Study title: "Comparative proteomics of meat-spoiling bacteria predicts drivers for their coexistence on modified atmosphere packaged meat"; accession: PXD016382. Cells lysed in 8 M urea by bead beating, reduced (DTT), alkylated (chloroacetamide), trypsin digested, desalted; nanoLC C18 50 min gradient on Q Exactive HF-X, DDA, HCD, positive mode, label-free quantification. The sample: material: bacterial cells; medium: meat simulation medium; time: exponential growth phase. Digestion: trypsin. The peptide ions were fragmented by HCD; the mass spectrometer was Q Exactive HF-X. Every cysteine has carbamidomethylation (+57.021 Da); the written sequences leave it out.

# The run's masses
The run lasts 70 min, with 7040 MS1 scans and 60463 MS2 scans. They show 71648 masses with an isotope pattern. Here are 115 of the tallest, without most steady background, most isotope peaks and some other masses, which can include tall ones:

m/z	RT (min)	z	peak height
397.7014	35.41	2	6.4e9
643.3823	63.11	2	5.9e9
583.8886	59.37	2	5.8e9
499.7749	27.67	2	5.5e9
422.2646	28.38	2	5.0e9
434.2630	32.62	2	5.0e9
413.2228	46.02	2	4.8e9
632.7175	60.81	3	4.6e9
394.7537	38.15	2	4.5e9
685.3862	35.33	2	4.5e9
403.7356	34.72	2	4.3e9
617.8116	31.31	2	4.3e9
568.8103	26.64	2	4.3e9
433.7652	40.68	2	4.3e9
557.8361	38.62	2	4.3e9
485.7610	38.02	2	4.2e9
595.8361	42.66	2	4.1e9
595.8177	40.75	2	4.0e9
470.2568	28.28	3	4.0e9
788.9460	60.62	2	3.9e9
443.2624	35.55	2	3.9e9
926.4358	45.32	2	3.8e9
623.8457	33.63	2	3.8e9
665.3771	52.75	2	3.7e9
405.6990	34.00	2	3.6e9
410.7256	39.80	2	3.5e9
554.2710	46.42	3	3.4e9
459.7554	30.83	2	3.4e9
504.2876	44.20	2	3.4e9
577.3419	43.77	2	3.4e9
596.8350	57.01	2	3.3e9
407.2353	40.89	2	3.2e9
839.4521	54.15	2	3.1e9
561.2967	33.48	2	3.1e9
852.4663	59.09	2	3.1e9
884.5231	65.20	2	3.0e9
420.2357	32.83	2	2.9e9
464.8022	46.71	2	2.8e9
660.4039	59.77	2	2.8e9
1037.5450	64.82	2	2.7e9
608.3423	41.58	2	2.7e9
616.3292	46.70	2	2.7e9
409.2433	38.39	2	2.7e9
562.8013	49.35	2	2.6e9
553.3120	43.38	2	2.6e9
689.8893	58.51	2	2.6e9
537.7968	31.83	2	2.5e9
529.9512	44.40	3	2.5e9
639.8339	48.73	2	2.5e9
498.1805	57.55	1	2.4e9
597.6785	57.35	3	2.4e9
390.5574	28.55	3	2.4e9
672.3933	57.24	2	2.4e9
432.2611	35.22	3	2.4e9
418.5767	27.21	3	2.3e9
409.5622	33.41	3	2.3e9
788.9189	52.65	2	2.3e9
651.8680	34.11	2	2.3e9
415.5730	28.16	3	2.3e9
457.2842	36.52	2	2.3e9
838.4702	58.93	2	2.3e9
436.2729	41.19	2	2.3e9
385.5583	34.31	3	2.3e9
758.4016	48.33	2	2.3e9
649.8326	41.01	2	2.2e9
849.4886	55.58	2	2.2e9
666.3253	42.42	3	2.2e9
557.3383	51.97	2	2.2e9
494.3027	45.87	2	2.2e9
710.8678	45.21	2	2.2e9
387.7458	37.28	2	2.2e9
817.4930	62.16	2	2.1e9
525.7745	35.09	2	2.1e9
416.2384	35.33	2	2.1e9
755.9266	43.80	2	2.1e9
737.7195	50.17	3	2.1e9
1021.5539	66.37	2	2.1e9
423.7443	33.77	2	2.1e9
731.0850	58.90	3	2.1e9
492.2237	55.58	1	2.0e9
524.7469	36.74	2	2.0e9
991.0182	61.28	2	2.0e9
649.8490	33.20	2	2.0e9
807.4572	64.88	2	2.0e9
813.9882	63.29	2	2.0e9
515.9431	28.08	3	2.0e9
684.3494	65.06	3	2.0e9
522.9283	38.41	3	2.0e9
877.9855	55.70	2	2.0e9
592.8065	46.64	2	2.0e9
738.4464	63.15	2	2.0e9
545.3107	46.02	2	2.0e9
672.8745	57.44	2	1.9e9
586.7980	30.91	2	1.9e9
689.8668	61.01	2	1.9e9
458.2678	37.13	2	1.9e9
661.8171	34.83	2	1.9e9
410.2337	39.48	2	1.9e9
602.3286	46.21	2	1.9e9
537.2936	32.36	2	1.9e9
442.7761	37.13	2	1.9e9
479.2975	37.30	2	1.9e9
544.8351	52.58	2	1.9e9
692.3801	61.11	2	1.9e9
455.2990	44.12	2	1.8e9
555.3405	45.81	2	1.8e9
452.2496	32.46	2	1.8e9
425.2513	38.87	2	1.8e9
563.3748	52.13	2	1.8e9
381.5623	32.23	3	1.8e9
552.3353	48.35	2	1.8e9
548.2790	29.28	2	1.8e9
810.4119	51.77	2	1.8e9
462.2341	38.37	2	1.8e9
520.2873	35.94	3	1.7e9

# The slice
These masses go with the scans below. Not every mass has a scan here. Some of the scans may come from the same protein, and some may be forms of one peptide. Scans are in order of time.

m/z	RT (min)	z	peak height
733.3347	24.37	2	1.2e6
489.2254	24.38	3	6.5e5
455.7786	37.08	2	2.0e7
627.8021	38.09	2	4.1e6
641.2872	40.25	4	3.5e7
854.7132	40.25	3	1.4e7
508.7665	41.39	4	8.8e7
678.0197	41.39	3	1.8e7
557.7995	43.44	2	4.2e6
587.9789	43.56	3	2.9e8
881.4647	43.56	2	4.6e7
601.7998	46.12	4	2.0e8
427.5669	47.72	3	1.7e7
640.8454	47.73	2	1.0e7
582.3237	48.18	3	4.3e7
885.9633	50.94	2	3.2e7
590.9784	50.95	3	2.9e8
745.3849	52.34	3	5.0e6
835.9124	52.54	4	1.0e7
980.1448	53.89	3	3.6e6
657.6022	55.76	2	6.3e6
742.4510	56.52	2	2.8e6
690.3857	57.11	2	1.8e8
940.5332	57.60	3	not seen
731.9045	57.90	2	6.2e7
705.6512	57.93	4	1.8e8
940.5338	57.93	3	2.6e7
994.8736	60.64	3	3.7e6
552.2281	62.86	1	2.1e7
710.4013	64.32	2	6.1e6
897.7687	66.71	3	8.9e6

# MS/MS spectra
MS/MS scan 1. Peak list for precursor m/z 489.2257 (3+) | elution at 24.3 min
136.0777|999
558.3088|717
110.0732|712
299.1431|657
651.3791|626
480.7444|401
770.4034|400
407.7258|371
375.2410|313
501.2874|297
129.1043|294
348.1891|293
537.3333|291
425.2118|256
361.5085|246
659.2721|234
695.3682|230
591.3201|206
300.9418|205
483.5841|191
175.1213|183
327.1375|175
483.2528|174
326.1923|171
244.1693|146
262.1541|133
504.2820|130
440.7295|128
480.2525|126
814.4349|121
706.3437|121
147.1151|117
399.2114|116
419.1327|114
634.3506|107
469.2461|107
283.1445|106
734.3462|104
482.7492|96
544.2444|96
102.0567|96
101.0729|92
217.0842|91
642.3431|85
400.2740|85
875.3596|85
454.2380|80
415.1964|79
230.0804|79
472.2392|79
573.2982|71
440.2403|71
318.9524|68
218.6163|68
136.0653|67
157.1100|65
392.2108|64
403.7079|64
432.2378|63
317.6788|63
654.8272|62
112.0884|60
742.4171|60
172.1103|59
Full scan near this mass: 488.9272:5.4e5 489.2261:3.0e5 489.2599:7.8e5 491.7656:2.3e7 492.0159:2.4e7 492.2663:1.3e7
Best candidate: REEEDTDSEISR
Confidence: 90%
Annotation:
y(3)	375.2410
b(5)	659.2721
y(5)	591.3201
y(1)	175.1213
y(2)	262.1541
y(4)	504.2820
y(6)	706.3437
b(4)	544.2444
imm. E	102.0567
b(7)	875.3596
b(3)	415.1964
y(5)-18	573.2982
y(1)-18	157.1100
imm. R-17	112.0884

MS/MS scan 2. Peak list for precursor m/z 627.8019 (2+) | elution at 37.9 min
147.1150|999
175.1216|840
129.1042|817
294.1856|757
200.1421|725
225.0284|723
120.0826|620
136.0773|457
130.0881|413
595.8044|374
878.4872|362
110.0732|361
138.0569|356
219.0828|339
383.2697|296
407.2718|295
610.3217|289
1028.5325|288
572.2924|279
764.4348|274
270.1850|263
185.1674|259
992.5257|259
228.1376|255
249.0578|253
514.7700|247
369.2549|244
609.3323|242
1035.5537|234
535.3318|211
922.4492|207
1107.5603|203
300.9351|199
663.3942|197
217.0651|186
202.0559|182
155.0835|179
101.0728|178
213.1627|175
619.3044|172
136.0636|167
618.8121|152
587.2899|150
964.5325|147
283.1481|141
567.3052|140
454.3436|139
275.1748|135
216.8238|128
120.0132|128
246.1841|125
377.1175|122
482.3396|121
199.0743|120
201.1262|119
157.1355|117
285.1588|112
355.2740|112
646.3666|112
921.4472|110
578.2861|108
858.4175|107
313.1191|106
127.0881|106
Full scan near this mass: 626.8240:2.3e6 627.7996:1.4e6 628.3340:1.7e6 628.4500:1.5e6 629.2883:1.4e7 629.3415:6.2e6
Best candidate: M[Oxidation]N[Deamidated]NNTQQLFK
Confidence: 98%
Annotation:
y(1)	147.1150
y(1)-18	129.1042
y(2)	294.1856
imm. F	120.0826
y(1)-17	130.0881
precursor-64^2+	595.8044
y(7)	878.4872
y(3)	407.2718
y(6)	764.4348
y(8)	992.5257
y(4)	535.3318
y(9)	1107.5603
y(5)	663.3942
imm. Q	101.0728
b(3)	377.1175
b(2)-64	199.0743
y(5)-17	646.3666
b(3)-64	313.1191

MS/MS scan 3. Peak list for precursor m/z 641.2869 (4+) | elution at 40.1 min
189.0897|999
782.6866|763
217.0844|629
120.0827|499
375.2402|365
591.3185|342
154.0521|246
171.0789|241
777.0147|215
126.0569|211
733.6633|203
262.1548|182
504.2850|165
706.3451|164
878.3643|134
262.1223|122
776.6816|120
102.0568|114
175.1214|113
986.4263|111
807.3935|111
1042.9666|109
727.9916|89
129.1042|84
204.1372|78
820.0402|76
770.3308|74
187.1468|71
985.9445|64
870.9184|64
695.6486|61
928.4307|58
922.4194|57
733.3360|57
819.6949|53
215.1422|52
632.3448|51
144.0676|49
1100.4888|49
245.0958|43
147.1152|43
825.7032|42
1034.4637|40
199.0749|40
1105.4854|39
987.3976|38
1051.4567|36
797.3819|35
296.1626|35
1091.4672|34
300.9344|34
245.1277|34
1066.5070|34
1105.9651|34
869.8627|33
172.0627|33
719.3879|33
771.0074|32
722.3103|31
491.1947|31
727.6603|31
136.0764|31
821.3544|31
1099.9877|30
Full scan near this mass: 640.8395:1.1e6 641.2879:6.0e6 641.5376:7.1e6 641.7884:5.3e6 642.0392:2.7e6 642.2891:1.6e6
Relative to scan 1, the neutral mass is about 1096.46 Da heavier. The peaks in common include scan 1's y(1), y(2), y(3), y(4), y(5) and y(6).
Best candidate: SEFNNDDFKREEEDTDSEISR
Confidence: 99%
Annotation:
a(2)	189.0897
y(19)^3+	782.6866
b(2)	217.0844
imm. F	120.0827
y(3)	375.2402
y(5)	591.3185
y(18)^3+	733.6633
y(2)	262.1548
y(4)	504.2850
y(6)	706.3451
b(14)^2+	878.3643
internal FN	262.1223
imm. E	102.0568
y(1)	175.1214
y(7)	807.3935
y(17)^2+	1042.9666
y(16)^2+	985.9445
y(14)^2+	870.9184
y(17)^3+	695.6486
y(15)^2+	928.4307
y(8)	922.4194
y(12)^2+	733.3360
y(18)^2+ iso1	1100.4888
y(20)^3+	825.7032
y(17)-17^2+	1034.4637
b(2)-18	199.0749
y(13)^2+	797.3819
y(5)^2+	296.1626
y(18)-17^2+	1091.4672
y(2)-17	245.1277
b(14)-17^2+	869.8627
internal FNND	491.1947
y(18)^2+	1099.9877

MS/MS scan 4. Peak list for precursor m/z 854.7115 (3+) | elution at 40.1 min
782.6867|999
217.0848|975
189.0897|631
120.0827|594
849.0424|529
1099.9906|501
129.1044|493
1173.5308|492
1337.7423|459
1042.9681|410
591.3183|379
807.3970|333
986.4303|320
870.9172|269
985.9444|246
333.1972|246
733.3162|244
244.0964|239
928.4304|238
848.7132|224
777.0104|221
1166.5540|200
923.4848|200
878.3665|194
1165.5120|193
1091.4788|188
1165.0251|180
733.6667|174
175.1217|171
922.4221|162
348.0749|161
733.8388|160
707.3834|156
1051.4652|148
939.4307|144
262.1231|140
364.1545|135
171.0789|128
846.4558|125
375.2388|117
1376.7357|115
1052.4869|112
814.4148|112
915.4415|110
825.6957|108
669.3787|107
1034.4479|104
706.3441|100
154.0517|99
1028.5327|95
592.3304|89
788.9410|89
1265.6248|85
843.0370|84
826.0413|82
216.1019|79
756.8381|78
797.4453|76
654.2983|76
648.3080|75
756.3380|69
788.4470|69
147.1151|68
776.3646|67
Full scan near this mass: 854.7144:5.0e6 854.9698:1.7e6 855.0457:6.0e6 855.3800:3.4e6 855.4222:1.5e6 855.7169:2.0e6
The same neutral mass as scan 3, in a different charge state and at about the same time. Shared peaks include that scan's y(14)^2+, y(15)^2+, y(16)^2+, y(17)^2+, y(18)^2+, y(18)^3+, y(19)^3+ and y(20)^3+.
Best candidate: SEFNNDDFKREEEDTDSEISR
Confidence: 99%
Annotation:
y(19)^3+	782.6867
b(2)	217.0848
a(2)	189.0897
imm. F	120.0827
precursor-17^3+	849.0424
y(18)^2+	1099.9906
y(19)^2+	1173.5308
y(17)^2+	1042.9681
y(5)	591.3183
y(7)	807.3970
y(14)^2+	870.9172
y(16)^2+	985.9444
y(15)^2+	928.4304
precursor-18^3+	848.7132
b(14)^2+	878.3665
y(18)-17^2+	1091.4788
y(19)-17^2+	1165.0251
y(18)^3+	733.6667
y(1)	175.1217
y(8)	922.4221
y(9)	1051.4652
internal FN	262.1231
b(3)	364.1545
y(3)	375.2388
y(20)^3+	825.6957
y(9)-17	1034.4479
y(6)	706.3441
b(12)^2+ iso1	756.8381
b(12)^2+	756.3380
Likely interfering peptide: NTGTAVNLYQSGDVDR [z=2] - b(2) 216.1019, y(7) 776.3646, y(8) 939.4307, y(10) 1166.5540, y(11) 1265.6248

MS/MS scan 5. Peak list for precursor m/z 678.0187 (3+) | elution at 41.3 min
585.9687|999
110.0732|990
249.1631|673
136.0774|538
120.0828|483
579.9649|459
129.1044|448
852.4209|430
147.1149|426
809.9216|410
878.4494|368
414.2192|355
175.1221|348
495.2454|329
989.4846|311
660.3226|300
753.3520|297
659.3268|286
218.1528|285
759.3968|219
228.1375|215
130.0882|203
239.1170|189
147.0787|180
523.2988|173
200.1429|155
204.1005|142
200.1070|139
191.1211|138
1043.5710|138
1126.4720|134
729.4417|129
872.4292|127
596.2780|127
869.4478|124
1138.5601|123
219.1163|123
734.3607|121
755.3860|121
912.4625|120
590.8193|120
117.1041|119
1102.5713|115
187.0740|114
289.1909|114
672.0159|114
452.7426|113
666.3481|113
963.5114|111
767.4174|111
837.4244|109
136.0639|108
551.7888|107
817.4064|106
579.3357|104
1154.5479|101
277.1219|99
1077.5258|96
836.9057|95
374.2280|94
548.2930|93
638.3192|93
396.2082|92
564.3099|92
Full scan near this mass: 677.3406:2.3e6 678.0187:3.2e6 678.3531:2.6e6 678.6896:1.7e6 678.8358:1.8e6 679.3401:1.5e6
Best candidate: YIHTSQSILHVDDYAAAK
Confidence: 99%
Annotation:
y(16)^3+	585.9687
imm. H	110.0732
a(2)	249.1631
imm. Y	136.0774
y(1)-18	129.1044
y(8)	852.4209
y(1)	147.1149
y(15)^2+	809.9216
y(16)^2+	878.4494
b(3)	414.2192
y(9)^2+	495.2454
y(9)	989.4846
y(7)	753.3520
y(2)	218.1528
y(14)^2+	759.3968
y(1)-17	130.0882
internal HT	239.1170
y(5)	523.2988
y(2)-18	200.1429
b(9)	1043.5710
b(15)^2+	872.4292
y(16)-18^2+	869.4478
b(13)^2+	755.3860
b(8)-18	912.4625
b(10)^2+	590.8193
y(10)	1102.5713
y(3)	289.1909
precursor-18^3+	672.0159
y(10)^2+	551.7888
b(14)^2+	836.9057
y(6)	638.3192
b(3)-18	396.2082

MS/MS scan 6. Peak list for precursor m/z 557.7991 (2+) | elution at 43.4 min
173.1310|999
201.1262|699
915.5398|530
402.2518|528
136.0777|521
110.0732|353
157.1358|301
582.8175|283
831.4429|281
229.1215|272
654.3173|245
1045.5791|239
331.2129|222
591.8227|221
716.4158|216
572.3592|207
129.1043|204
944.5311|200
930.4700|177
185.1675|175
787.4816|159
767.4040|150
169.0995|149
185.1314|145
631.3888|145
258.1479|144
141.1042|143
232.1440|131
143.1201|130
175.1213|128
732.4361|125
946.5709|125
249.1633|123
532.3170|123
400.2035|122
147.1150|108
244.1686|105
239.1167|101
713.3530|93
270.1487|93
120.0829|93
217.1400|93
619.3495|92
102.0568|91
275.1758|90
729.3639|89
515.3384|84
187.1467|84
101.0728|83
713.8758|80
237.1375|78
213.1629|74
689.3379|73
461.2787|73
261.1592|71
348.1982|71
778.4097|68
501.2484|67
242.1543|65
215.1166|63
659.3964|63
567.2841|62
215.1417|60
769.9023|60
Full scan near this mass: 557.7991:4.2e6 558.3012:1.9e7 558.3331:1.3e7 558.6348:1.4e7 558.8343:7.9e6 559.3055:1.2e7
Best candidate: ALYLSYEAGK
Confidence: 99%
Annotation:
imm. Y	136.0777
a(2)	157.1358
y(6)	654.3173
y(1)-18	129.1043
y(8)	930.4700
y(7)	767.4040
b(2)	185.1314
y(3)-17	258.1479
y(1)	147.1150
imm. E	102.0568
y(3)	275.1758
b(4)	461.2787
b(3)	348.1982
y(5)	567.2841

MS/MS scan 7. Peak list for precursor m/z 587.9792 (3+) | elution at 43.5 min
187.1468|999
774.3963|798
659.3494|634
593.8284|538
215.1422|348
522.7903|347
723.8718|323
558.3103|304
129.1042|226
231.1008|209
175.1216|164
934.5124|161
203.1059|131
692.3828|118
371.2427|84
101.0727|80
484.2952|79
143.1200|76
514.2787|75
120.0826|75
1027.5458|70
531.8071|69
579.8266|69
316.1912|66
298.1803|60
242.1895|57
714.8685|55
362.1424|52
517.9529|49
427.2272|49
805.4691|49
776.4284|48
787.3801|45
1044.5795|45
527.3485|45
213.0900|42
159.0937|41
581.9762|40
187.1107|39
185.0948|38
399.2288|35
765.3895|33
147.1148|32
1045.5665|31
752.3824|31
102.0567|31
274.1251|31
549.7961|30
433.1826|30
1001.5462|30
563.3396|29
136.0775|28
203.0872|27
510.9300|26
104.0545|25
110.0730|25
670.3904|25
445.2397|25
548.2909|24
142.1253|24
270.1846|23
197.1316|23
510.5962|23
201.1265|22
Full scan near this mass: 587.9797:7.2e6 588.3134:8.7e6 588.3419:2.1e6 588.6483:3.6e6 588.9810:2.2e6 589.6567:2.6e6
Best candidate: TLTEMAAPSGFERPVR
Confidence: 99%
Annotation:
a(2)	187.1468
y(14)^2+	774.3963
y(12)^2+	659.3494
y(11)^2+	593.8284
b(2)	215.1422
y(9)^2+	522.7903
y(13)^2+	723.8718
y(10)^2+	558.3103
internal TE	231.1008
y(1)	175.1216
internal TE-28	203.1059
y(3)	371.2427
y(9)-17^2+	514.2787
imm. F	120.0826
y(9)-17	1027.5458
b(3)	316.1912
b(3)-18	298.1803
y(13)-18^2+	714.8685
internal TEM	362.1424
b(4)-18	427.2272
y(9)	1044.5795
y(4)	527.3485
internal TE-18	213.0900
precursor-18^3+	581.9762
internal PS	185.0948
y(14)-18^2+	765.3895
imm. E	102.0567
internal MAA	274.1251
y(10)-17^2+	549.7961
internal TEMA	433.1826
internal MA	203.0872
imm. M	104.0545
b(4)	445.2397
b(2)-18	197.1316
Likely interfering peptide: IKELEAFVAR [z=2] - b(2) 242.1895, y(5) 563.3396, y(6) 692.3828, y(7) 805.4691, y(8) 934.5124

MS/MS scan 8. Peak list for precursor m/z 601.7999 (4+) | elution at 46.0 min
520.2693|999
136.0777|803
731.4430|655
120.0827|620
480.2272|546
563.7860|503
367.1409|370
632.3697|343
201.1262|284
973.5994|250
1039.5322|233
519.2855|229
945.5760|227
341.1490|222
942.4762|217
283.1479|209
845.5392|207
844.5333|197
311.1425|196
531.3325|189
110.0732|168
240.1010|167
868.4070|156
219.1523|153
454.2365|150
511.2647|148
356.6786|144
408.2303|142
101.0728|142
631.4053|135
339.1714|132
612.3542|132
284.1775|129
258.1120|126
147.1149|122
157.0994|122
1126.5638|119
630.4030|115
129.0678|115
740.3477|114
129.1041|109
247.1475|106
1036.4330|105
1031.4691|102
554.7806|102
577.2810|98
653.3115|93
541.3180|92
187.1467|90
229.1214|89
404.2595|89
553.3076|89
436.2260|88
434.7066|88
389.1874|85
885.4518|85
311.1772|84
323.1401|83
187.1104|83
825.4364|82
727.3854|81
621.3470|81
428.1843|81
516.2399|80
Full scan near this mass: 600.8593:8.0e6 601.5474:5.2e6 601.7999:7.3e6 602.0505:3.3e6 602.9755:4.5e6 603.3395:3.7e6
Best candidate: DNHIPYQYFVSPGGTDAGTVHK isolated at M+1
Confidence: 99%
Annotation:
y(11)^2+	520.2693
imm. Y	136.0777
imm. F	120.0827
b(4)	480.2272
y(12)^2+	563.7860
b(3)	367.1409
internal TV	201.1262
y(11)	1039.5322
y(10)	942.4762
internal YF-28	283.1479
internal YF	311.1425
imm. H	110.0732
b(7)	868.4070
internal FV-28	219.1523
y(11)-18^2+	511.2647
imm. Q	101.0728
y(6)	612.3542
y(2)	284.1775
y(1)	147.1149
y(12)	1126.5638
internal AG	129.0678
b(6)	740.3477
y(1)-18	129.1041
internal FV	247.1475
b(8)	1031.4691
y(12)-18^2+	554.7806
b(5)	577.2810
y(5)	541.3180
b(7)^2+	434.7066
internal PYQ	389.1874
y(9)	885.4518
internal VS	187.1104
y(7)	727.3854
internal PGGTD	428.1843
b(8)^2+	516.2399

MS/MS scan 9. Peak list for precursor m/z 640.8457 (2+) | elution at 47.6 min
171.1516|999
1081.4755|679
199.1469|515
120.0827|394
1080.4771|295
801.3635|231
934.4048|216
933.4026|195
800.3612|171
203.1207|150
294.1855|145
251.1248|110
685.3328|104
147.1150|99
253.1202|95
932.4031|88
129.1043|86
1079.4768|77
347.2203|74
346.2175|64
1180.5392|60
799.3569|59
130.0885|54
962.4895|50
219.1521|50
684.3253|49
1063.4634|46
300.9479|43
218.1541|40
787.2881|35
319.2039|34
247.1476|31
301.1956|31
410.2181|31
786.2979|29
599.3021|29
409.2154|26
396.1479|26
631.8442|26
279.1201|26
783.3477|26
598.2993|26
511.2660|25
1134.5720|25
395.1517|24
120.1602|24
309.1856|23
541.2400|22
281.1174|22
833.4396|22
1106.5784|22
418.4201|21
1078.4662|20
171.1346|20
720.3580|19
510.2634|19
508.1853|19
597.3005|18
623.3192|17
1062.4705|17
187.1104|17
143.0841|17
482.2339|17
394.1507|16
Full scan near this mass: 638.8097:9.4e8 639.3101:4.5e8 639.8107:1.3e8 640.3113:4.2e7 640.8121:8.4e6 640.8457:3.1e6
Best candidate: GLRDFMLETAK
Confidence: 90%
Annotation:
imm. F	120.0827
y(1)	147.1150
y(1)-18	129.1043
y(1)-17	130.0885
b(8)	962.4895
y(2)	218.1541
y(3)	319.2039
y(3)-18	301.1956
precursor-18^2+	631.8442
b(10)	1134.5720
b(7)	833.4396
a(10)	1106.5784
b(6)	720.3580

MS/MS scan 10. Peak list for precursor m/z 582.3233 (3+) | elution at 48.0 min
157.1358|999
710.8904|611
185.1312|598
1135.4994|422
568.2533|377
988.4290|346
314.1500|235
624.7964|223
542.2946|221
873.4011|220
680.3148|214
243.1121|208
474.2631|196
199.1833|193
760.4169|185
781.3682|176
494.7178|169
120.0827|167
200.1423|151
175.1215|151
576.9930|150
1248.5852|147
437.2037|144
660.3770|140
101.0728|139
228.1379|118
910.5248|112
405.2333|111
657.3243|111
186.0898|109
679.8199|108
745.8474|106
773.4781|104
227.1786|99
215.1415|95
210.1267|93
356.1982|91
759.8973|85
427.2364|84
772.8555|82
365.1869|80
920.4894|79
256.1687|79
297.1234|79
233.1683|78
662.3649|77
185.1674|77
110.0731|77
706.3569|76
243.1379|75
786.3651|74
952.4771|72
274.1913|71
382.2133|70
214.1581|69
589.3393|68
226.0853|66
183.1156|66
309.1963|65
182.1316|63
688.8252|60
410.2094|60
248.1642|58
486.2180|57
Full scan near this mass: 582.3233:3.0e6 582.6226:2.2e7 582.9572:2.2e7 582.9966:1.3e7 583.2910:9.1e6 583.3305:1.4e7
Best candidate: ILVAGHM[Oxidation]DEVGFIVTK
Confidence: 60%
Other candidates: anything else [40%]
Annotation:
a(2)	199.1833
imm. F	120.0827
b(2)	227.1786
y(14)^2+	759.8973
imm. H	110.0731
y(2)	248.1642

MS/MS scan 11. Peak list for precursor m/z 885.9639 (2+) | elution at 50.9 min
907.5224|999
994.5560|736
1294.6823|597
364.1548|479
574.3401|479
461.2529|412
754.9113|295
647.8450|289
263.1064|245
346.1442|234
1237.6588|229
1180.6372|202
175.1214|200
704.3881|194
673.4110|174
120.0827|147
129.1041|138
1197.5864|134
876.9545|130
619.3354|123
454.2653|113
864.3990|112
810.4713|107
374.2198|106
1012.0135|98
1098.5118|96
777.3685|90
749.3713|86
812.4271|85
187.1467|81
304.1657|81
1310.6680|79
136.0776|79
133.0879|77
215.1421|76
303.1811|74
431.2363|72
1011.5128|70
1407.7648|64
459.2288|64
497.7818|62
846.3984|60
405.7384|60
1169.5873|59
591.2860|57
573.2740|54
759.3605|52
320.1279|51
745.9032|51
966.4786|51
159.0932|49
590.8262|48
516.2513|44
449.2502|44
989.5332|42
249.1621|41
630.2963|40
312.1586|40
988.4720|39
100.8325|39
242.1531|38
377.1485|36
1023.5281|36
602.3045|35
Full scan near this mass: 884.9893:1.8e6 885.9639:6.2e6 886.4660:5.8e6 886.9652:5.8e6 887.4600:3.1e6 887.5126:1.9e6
Best candidate: FDTLGGWSPHVLSAQR
Confidence: 99%
Annotation:
y(8)	907.5224
y(9)	994.5560
y(12)	1294.6823
b(3)	364.1548
y(5)	574.3401
y(4)	461.2529
y(14)^2+	754.9113
y(12)^2+	647.8450
b(2)	263.1064
b(3)-18	346.1442
y(11)	1237.6588
y(10)	1180.6372
y(1)	175.1214
y(13)^2+	704.3881
y(6)	673.4110
imm. F	120.0827
b(11)	1197.5864
precursor-18^2+	876.9545
y(11)^2+	619.3354
y(8)^2+	454.2653
b(8)	864.3990
y(7)	810.4713
y(3)	374.2198
b(10)	1098.5118
b(7)	777.3685
a(7)	749.3713
y(15)^2+	812.4271
internal TL-28	187.1467
b(12)	1310.6680
internal TL	215.1421
y(2)	303.1811
y(13)	1407.7648
b(4)-18	459.2288
y(9)^2+	497.7818
a(11)	1169.5873
b(6)	591.2860
b(6)-18	573.2740
b(7)-18	759.3605
y(14)-18^2+	745.9032
imm. W	159.0932
y(10)^2+	590.8262
b(5)-18	516.2513

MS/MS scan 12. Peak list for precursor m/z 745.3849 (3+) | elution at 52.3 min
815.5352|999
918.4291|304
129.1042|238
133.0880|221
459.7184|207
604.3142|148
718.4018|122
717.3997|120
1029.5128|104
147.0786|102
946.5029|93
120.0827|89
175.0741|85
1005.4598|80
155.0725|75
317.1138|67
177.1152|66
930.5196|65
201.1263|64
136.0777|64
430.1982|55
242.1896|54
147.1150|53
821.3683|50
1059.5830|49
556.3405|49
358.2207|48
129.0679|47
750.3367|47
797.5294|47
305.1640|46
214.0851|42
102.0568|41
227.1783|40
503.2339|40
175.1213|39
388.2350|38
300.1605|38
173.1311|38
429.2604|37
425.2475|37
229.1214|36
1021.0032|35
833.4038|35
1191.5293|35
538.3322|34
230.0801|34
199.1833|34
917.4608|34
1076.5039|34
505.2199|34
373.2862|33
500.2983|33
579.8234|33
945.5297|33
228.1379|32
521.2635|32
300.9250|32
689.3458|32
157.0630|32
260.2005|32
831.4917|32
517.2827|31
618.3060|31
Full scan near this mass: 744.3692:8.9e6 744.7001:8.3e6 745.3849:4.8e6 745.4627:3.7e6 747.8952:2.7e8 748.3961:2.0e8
Best candidate: IKPEMFIALDASPANDTTGDK
Confidence: 99%
Annotation:
y(9)	918.4291
y(1)-18	129.1042
y(9)^2+	459.7184
imm. F	120.0827
y(10)	1005.4598
b(8)	930.5196
b(2)	242.1896
y(1)	147.1150
y(8)	821.3683
y(7)	750.3367
imm. E	102.0568
y(10)^2+	503.2339
internal ALD	300.1605
y(12)	1191.5293
y(11)	1076.5039
internal PEMF	505.2199
b(10)^2+	579.8234
y(5)	521.2635
internal PEMFIA	689.3458
internal PEMFI	618.3060

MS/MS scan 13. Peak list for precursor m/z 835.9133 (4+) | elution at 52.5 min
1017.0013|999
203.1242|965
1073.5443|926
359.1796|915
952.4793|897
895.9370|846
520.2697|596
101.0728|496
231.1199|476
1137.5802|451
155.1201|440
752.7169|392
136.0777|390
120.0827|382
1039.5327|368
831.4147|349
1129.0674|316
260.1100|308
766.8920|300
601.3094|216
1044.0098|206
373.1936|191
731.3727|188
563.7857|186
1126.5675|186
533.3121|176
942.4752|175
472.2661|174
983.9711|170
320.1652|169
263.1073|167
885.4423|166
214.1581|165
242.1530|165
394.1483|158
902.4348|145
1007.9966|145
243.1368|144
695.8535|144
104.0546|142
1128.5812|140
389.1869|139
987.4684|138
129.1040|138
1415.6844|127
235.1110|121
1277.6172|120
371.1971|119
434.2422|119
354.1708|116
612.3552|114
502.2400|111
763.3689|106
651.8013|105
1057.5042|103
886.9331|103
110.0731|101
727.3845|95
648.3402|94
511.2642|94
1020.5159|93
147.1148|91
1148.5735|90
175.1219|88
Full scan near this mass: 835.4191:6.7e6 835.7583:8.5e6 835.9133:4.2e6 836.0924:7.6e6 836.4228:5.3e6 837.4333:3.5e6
Best candidate: DFMLETAKDNHIPYQYFVSPGGTDAGTVHK isolated at M+2
Confidence: 99%
Annotation:
y(11)^2+	520.2697
imm. Q	101.0728
imm. Y	136.0777
imm. F	120.0827
y(11)	1039.5327
y(12)^2+	563.7857
y(12)	1126.5675
y(10)	942.4752
b(16)^2+	983.9711
b(2)	263.1073
b(3)	394.1483
b(15)^2+	902.4348
imm. M	104.0546
internal PYQ	389.1869
y(1)-18	129.1040
b(12)	1415.6844
a(2)	235.1110
y(6)	612.3552
b(11)^2+	651.8013
b(17)^2+	1057.5042
imm. H	110.0731
y(7)	727.3845
y(11)-18^2+	511.2642
y(1)	147.1148

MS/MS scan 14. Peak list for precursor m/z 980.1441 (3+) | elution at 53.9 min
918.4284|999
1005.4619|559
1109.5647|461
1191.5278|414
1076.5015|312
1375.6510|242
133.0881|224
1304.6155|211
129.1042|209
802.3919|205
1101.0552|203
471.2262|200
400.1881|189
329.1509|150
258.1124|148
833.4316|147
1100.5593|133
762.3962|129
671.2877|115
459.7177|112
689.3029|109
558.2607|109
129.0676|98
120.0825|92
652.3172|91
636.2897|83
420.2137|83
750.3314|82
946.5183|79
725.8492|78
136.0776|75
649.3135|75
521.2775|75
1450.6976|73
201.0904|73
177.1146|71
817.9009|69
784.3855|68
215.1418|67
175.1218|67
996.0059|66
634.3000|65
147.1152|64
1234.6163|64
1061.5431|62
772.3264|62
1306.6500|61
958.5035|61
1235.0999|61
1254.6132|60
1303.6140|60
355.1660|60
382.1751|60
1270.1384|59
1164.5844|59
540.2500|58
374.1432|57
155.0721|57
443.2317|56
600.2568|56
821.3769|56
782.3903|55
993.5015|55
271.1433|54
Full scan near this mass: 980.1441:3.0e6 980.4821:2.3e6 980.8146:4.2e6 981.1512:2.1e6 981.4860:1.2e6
Relative to scan 12, the neutral mass is about 704.28 Da heavier. Shared peaks include scan 12's y(1), y(7), y(8), y(9), y(9)^2+, y(10), y(11) and y(12).
Best candidate: GAEAAASMIKPEM[Oxidation]FIALDASPANDTTGDK
Confidence: 99%
Annotation:
y(9)	918.4284
y(10)	1005.4619
y(12)	1191.5278
y(11)	1076.5015
y(14)	1375.6510
y(13)	1304.6155
y(1)-18	129.1042
b(9)	802.3919
b(6)	471.2262
b(5)	400.1881
b(4)	329.1509
b(3)	258.1124
b(8)-18	671.2877
y(9)^2+	459.7177
b(8)	689.3029
b(7)	558.2607
b(2)	129.0676
imm. F	120.0825
b(13)^2+	652.3172
y(6)	636.2897
y(4)	420.2137
y(7)	750.3314
b(14)^2+	725.8492
b(14)	1450.6976
internal AE	201.0904
b(16)^2+	817.9009
b(9)-18	784.3855
internal PEM[Oxidation]FI	634.3000
y(1)	147.1152
y(23)^2+	1234.6163
b(13)	1303.6140
b(5)-18	382.1751
y(24)^2+	1270.1384
b(7)-18	540.2500
internal PEM[Oxidation]	374.1432
a(6)	443.2317
y(8)	821.3769
b(15)^2+	782.3903

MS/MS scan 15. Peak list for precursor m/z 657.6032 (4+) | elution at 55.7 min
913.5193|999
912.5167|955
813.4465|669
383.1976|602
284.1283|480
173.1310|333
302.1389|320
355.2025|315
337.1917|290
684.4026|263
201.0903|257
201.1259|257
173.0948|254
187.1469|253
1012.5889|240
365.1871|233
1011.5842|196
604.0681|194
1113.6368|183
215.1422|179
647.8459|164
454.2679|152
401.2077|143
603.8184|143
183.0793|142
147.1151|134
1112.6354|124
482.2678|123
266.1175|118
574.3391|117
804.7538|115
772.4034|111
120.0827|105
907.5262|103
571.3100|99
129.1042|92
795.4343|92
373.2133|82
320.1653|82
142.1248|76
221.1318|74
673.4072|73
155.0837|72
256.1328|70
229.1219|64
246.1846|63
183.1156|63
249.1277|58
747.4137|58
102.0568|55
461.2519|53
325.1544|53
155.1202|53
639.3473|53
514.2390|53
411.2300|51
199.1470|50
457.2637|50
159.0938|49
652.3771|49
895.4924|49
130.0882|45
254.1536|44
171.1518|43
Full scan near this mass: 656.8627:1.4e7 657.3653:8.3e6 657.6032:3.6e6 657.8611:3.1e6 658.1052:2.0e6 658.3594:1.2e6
Best candidate: ITPN[Deamidated]GMIKFDTLGGWSPHVLSAQR isolated at M+1
Confidence: 85%
Other candidates: anything else [15%]
Annotation:
a(2)	187.1469
y(22)^4+ iso1	604.0681
b(2)	215.1422
y(12)^2+	647.8459
y(8)^2+	454.2679
y(22)^4+	603.8184
y(5)	574.3391
y(22)^3+	804.7538
y(21)^3+	772.4034
imm. F	120.0827
y(8)	907.5262
y(6)	673.4072
y(4)	461.2519
imm. W	159.0938

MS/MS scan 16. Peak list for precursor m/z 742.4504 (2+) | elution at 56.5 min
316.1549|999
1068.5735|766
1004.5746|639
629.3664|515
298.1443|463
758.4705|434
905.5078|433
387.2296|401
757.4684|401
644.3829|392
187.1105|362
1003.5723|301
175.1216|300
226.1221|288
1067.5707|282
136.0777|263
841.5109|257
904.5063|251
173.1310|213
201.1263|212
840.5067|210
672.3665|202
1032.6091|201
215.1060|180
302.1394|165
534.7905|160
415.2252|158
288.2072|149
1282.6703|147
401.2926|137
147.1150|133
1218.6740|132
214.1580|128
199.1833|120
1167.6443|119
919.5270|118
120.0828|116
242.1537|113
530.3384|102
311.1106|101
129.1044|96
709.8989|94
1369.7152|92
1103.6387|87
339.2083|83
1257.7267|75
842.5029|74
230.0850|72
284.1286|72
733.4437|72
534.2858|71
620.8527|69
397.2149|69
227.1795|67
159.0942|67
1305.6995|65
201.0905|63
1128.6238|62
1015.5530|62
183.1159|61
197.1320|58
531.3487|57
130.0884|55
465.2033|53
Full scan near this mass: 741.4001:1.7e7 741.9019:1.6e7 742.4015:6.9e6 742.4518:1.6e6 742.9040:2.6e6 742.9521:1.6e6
Best candidate: LLPQLDATTIASIK
Confidence: 90%
Annotation:
y(12)^2+	629.3664
y(10)	1032.6091
y(1)	147.1150
a(2)	199.1833
y(9)	919.5270
y(1)-18	129.1044
y(12)	1257.7267
y(12)-17^2+	620.8527
b(2)	227.1795
y(1)-17	130.0884

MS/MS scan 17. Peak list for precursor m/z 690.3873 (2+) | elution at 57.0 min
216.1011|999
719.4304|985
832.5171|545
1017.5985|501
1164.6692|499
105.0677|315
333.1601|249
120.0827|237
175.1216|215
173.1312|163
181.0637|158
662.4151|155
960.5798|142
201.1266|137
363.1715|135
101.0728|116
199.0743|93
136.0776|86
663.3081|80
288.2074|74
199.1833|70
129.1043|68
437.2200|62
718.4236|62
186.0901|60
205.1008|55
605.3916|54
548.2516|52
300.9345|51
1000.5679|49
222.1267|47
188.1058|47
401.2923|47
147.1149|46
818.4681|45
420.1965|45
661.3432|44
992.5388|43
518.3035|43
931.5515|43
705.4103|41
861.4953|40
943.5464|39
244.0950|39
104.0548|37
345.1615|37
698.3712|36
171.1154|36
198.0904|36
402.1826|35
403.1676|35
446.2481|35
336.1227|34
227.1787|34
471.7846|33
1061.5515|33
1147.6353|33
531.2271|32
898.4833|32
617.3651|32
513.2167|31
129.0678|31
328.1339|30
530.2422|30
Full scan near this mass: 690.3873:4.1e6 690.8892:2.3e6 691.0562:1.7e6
Best candidate: SQFGQLGGGFLLR
Confidence: 99%
Annotation:
b(2)	216.1011
y(7)	719.4304
y(8)	832.5171
y(10)	1017.5985
y(11)	1164.6692
internal QFG	333.1601
imm. F	120.0827
y(1)	175.1216
y(9)	960.5798
b(3)	363.1715
imm. Q	101.0728
b(2)-17	199.0743
y(2)	288.2074
internal LL-28	199.1833
internal GQ	186.0901
internal FG	205.1008
y(5)	605.3916
b(5)	548.2516
y(10)-17	1000.5679
a(2)	188.1058
y(3)	401.2923
b(4)	420.1965
b(6)	661.3432
y(9)-17	943.5464
b(3)-18	345.1615
internal LG	171.1154
b(2)-18	198.0904
b(4)-18	402.1826
b(4)-17	403.1676
internal FGQL	446.2481
internal LL	227.1787
y(11)-17	1147.6353
b(5)-17	531.2271
b(5)-18	530.2422

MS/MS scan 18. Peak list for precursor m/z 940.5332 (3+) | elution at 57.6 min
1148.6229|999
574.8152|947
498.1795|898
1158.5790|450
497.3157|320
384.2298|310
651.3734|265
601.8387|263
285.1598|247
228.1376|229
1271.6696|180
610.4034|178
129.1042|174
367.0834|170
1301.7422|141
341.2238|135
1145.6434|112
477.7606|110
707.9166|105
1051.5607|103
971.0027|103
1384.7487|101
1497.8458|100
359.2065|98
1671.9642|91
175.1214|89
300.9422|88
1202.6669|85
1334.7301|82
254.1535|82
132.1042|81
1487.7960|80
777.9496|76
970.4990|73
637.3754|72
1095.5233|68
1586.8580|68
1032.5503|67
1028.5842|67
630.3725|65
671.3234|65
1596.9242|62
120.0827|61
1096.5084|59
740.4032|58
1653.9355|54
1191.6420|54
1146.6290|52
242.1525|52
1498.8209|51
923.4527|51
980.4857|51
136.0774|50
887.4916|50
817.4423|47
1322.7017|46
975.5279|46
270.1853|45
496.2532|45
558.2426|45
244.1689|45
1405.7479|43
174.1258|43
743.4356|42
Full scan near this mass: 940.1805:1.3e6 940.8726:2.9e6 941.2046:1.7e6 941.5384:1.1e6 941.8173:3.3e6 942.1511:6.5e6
Best candidate: VQIVSDHGPVIGVIASVPPHLLSEAER
Confidence: 99%
Annotation:
y(10)	1148.6229
y(10)^2+	574.8152
b(13)^2+	651.3734
b(12)^2+	601.8387
b(2)	228.1376
b(13)	1301.7422
b(3)	341.2238
b(11)	1145.6434
y(8)^2+	477.7606
b(14)^2+	707.9166
y(9)	1051.5607
b(17)	1671.9642
y(1)	175.1214
b(12)	1202.6669
y(12)	1334.7301
internal GPV	254.1535
b(16)-18^2+	777.9496
internal QI	242.1525
internal VIG	270.1853
b(15)^2+	743.4356

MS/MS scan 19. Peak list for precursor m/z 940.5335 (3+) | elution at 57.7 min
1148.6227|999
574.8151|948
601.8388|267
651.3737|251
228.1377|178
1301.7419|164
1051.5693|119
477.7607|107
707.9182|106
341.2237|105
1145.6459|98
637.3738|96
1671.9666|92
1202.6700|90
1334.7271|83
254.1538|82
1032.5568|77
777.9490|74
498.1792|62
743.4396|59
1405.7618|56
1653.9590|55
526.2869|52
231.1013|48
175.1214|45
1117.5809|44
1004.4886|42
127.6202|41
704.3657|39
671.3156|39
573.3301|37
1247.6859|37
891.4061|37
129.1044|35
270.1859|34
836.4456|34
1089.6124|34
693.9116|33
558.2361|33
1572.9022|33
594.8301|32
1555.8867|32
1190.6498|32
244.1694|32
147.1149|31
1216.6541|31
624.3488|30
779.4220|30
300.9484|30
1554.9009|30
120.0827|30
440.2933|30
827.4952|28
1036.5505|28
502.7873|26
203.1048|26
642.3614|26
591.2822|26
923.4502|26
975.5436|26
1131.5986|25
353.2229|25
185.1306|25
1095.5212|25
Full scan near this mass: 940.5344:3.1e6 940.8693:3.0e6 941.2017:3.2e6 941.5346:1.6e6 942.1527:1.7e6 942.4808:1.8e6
Same precursor as scan 18 and at about the same time. The peaks in common include that scan's b(15)^2+, b(17), y(1), y(8)^2+, y(9), y(10), y(10)^2+ and y(12).
Best candidate: VQIVSDHGPVIGVIASVPPHLLSEAER
Confidence: 99%
Annotation:
y(10)	1148.6227
y(10)^2+	574.8151
b(12)^2+	601.8388
b(13)^2+	651.3737
b(2)	228.1377
b(13)	1301.7419
y(9)	1051.5693
y(8)^2+	477.7607
b(14)^2+	707.9182
b(3)	341.2237
b(11)	1145.6459
b(17)	1671.9666
b(12)	1202.6700
y(12)	1334.7271
internal GPV	254.1538
b(10)	1032.5568
b(16)-18^2+	777.9490
b(15)^2+	743.4396
y(13)	1405.7618
b(17)-18	1653.9590
y(9)^2+	526.2869
y(1)	175.1214
y(6)	704.3657
b(11)^2+	573.3301
y(11)	1247.6859
internal VIG	270.1859
b(8)	836.4456
y(21)^2+	1089.6124
b(16)	1572.9022
y(23)^2+	1190.6498
y(11)^2+	624.3488
b(7)	779.4220
b(4)	440.2933
b(6)	642.3614
y(5)	591.2822
y(10)-17	1131.5986
internal IA	185.1306

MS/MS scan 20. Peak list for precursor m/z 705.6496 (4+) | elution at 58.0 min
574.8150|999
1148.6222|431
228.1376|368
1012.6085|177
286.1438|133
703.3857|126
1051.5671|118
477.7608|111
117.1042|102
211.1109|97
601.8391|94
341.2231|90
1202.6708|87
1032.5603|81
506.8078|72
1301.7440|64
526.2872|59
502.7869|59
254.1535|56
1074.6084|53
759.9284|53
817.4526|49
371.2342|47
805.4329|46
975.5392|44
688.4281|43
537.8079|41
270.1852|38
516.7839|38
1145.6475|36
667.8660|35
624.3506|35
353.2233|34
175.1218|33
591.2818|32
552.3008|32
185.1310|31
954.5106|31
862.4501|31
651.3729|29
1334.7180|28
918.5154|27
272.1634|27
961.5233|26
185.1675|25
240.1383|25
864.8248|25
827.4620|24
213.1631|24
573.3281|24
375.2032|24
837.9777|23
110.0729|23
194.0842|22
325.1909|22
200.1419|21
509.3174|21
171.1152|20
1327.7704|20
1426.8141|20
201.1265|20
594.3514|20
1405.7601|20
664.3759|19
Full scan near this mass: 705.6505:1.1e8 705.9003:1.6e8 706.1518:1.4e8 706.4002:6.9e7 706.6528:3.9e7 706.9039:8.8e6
The same neutral mass as scan 18, at another charge and at about the same time. Shared peaks include that scan's b(13), b(13)^2+, y(1), y(8)^2+, y(9), y(10), y(10)^2+ and y(12).
Best candidate: VQIVSDHGPVIGVIASVPPHLLSEAER
Confidence: 99%
Annotation:
y(10)^2+	574.8150
y(10)	1148.6222
b(2)	228.1376
y(13)^2+	703.3857
y(9)	1051.5671
y(8)^2+	477.7608
b(2)-17	211.1109
b(12)^2+	601.8391
b(3)	341.2231
b(12)	1202.6708
b(10)	1032.5603
b(13)	1301.7440
y(9)^2+	526.2872
internal GPV	254.1535
y(14)^2+	759.9284
y(7)	817.4526
internal VIAS	371.2342
internal VIG	270.1852
b(10)^2+	516.7839
b(11)	1145.6475
y(12)^2+	667.8660
y(11)^2+	624.3506
y(1)	175.1218
y(5)	591.2818
internal IA	185.1310
y(8)	954.5106
b(13)^2+	651.3729
y(12)	1334.7180
internal IAS	272.1634
internal IV-28	185.1675
y(25)^3+	864.8248
internal IV	213.1631
b(11)^2+	573.3281
y(3)	375.2032
y(16)^2+	837.9777
imm. H	110.0729
a(2)	200.1419
b(5)-18	509.3174
internal IG	171.1152
internal LS	201.1265
y(13)	1405.7601

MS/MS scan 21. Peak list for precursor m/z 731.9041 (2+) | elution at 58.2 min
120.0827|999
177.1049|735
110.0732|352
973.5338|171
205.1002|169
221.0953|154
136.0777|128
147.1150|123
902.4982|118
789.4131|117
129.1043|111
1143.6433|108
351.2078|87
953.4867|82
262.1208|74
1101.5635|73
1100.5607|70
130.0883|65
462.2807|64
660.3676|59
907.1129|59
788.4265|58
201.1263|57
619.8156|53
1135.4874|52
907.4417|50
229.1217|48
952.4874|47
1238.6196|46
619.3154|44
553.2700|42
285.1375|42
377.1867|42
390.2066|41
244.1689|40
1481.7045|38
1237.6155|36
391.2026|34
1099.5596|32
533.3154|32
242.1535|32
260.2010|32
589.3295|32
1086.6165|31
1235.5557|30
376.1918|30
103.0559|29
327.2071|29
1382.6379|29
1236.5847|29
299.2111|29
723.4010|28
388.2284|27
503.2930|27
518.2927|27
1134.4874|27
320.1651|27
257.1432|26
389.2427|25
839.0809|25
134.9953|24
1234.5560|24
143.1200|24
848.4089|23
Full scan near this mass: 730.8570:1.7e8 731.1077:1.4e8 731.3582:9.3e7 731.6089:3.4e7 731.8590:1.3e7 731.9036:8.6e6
Best candidate: YGVGLAIEAAEELK
Confidence: 99%
Annotation:
y(9)	973.5338
b(2)	221.0953
imm. Y	136.0777
y(1)	147.1150
y(8)	902.4982
y(7)	789.4131
y(1)-18	129.1043
y(11)	1143.6433
y(1)-17	130.0883
y(6)	660.3676
b(4)	377.1867
internal GLA	242.1535
y(2)	260.2010
y(5)	589.3295
y(10)	1086.6165
internal GVGL	327.2071
precursor-17^2+	723.4010
y(4)	518.2927
b(3)	320.1651
y(3)	389.2427
Likely interfering peptide: GFGFIEREDGDDVFVHFSAIQSDGFK [z=4] - b(2) 205.1002, b(3) 262.1208, y(3) 351.2078, y(5) 553.2700, y(9) 952.4874, y(10) 1099.5596

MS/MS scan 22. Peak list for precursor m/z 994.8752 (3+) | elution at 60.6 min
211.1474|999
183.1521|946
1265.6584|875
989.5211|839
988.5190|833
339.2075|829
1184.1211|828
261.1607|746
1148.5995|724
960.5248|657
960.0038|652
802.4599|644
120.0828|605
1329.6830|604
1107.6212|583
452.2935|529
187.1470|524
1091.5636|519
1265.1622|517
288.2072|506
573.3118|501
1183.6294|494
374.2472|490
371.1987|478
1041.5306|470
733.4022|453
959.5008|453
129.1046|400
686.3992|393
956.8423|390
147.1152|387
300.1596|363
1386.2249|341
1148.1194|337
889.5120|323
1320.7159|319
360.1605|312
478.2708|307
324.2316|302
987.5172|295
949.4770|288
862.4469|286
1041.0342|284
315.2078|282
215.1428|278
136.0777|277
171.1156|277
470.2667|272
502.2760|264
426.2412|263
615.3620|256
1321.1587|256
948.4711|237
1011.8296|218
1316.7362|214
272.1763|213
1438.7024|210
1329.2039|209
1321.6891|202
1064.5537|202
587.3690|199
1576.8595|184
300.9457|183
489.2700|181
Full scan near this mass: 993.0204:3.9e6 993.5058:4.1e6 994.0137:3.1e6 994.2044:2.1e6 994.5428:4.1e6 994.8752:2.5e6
Best candidate: LPIQYALTYPNRLPISYDEPFDLNK isolated at M+2
Confidence: 95%
Annotation:
b(2)	211.1474
a(2)	183.1521
y(21)^2+ iso1	1265.6584
precursor-17^3+	988.5190
internal PIQ	339.2075
y(20)^2+ iso1	1184.1211
y(2)	261.1607
y(16)^2+ iso1	960.0038
imm. F	120.0828
b(4)	452.2935
y(18)^2+	1091.5636
y(21)^2+	1265.1622
internal PIQYA	573.3118
y(20)^2+	1183.6294
y(3)	374.2472
y(17)^2+ iso1	1041.5306
y(6)	733.4022
y(16)^2+	959.5008
y(1)-18	129.1046
b(6)	686.3992
y(1)	147.1152
y(19)^2+	1148.1194
internal PFD	360.1605
b(3)	324.2316
y(7)	862.4469
y(17)^2+	1041.0342
imm. Y	136.0777
internal PIQY	502.2760
b(5)	615.3620
y(22)^2+	1329.2039
a(5)	587.3690
y(4)	489.2700

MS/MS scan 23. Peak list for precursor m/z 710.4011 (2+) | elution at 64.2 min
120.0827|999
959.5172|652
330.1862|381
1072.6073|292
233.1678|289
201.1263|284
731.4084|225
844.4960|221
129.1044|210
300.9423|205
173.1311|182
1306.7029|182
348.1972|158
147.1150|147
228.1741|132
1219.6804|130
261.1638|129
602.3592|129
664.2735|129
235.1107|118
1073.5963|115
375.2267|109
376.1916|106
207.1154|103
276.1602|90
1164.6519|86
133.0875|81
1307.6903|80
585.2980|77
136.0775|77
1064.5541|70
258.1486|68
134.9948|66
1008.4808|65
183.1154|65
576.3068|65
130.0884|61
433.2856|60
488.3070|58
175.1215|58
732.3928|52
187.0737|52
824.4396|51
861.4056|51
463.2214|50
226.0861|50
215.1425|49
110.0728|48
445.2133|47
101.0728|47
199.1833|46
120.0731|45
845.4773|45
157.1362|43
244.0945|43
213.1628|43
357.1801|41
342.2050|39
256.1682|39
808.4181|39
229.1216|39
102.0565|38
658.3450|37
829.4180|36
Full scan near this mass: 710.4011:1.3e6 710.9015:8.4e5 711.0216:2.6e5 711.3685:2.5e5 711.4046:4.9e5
Best candidate: ISFLDIENLVEK
Confidence: 99%
Annotation:
imm. F	120.0827
y(8)	959.5172
b(3)-18	330.1862
y(9)	1072.6073
internal FL-28	233.1678
b(2)	201.1263
y(6)	731.4084
y(7)	844.4960
y(1)-18	129.1044
a(2)	173.1311
y(11)	1306.7029
b(3)	348.1972
y(1)	147.1150
y(10)	1219.6804
internal FL	261.1638
y(5)	602.3592
internal SF	235.1107
y(3)	375.2267
internal FLD	376.1916
internal SF-28	207.1154
y(2)	276.1602
y(2)-18	258.1486
b(2)-18	183.1154
b(5)	576.3068
y(1)-17	130.0884
y(4)	488.3070
internal EN-18	226.0861
internal EN	244.0945
internal LV	213.1628
internal IEN	357.1801
internal LDI	342.2050
internal LD	229.1216
imm. E	102.0565

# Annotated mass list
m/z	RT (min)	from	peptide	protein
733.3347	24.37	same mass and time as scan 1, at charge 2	REEEDTDSEISR	Peptidoglycan-binding protein LysM (A0A1D2LUV8)
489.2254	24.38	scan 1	REEEDTDSEISR	Peptidoglycan-binding protein LysM (A0A1D2LUV8)
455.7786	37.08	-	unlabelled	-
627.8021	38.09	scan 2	M[Oxidation]N[Deamidated]NNTQQLFK	Peptidase M28 (A0A1D2K8P4)
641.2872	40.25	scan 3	SEFNNDDFKREEEDTDSEISR	Peptidoglycan-binding protein LysM (A0A1D2LUV8)
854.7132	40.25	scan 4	SEFNNDDFKREEEDTDSEISR	Peptidoglycan-binding protein LysM (A0A1D2LUV8)
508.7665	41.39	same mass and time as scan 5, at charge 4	YIHTSQSILHVDDYAAAK	Peptidase M28 (A0A1D2K8P4)
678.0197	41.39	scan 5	YIHTSQSILHVDDYAAAK	Peptidase M28 (A0A1D2K8P4)
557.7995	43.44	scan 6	ALYLSYEAGK	dxr
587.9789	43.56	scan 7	TLTEMAAPSGFERPVR	Peptidase M28 (A0A1D2K8P4)
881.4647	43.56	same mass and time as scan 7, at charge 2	TLTEMAAPSGFERPVR	Peptidase M28 (A0A1D2K8P4)
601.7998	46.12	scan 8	DNHIPYQYFVSPGGTDAGTVHK isolated at M+1	Peptidase M28 (A0A1D2K8P4)
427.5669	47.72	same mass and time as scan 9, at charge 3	GLRDFMLETAK	Peptidase M28 (A0A1D2K8P4)
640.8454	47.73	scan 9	GLRDFMLETAK	Peptidase M28 (A0A1D2K8P4)
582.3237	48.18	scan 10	ILVAGHM[Oxidation]DEVGFIVTK (uncertain)	Peptidase M28 (A0A1D2K8P4), if the peptide is right
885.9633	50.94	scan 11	FDTLGGWSPHVLSAQR	Peptidase M28 (A0A1D2K8P4)
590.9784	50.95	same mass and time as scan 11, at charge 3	FDTLGGWSPHVLSAQR	Peptidase M28 (A0A1D2K8P4)
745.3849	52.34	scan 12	IKPEMFIALDASPANDTTGDK	Peptidase M28 (A0A1D2K8P4)
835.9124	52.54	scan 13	DFMLETAKDNHIPYQYFVSPGGTDAGTVHK isolated at M+2	Peptidase M28 (A0A1D2K8P4)
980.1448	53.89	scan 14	GAEAAASMIKPEM[Oxidation]FIALDASPANDTTGDK	Peptidase M28 (A0A1D2K8P4)
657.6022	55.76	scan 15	ITPN[Deamidated]GMIKFDTLGGWSPHVLSAQR isolated at M+1	Peptidase M28 (A0A1D2K8P4)
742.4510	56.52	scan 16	LLPQLDATTIASIK	Peptidase M28 (A0A1D2K8P4)
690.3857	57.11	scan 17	SQFGQLGGGFLLR	Peptidase M28 (A0A1D2K8P4)
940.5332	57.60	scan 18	VQIVSDHGPVIGVIASVPPHLLSEAER	Peptidase M28 (A0A1D2K8P4)
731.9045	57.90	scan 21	YGVGLAIEAAEELK	Peptidase M28 (A0A1D2K8P4)
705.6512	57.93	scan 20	VQIVSDHGPVIGVIASVPPHLLSEAER	Peptidase M28 (A0A1D2K8P4)
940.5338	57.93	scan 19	VQIVSDHGPVIGVIASVPPHLLSEAER	Peptidase M28 (A0A1D2K8P4)
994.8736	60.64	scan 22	LPIQYALTYPNRLPISYDEPFDLNK isolated at M+2	dxr
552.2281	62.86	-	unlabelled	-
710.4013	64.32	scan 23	ISFLDIENLVEK	dxr
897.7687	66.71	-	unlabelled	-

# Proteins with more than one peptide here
- Scans 1, 3 and 4: 2 peptides of Peptidoglycan-binding protein LysM (BTBSAS_110091, A0A1D2LUV8). These scans cover residues 2-22 of its 234 residues.
- Scans 2, 5, 7, 8, 9, 11, 12, 13, 14, 15, 16, 17, 18, 19, 20 and 21: 14 peptides of Peptidase M28 (CNY62_08980, A0A1D2K8P4). These scans cover residues 1-26, 76-126, 183-196, 218-259, 270-302, 318-335 and 341-354 of its 357 residues. Scan 10 may belong here too.
- Scans 6, 22 and 23: 3 peptides of 1-deoxy-D-xylulose 5-phosphate reductoisomerase (dxr, A0A2X0S552). These scans cover residues 263-287, 303-312 and 337-348 of its 379 residues.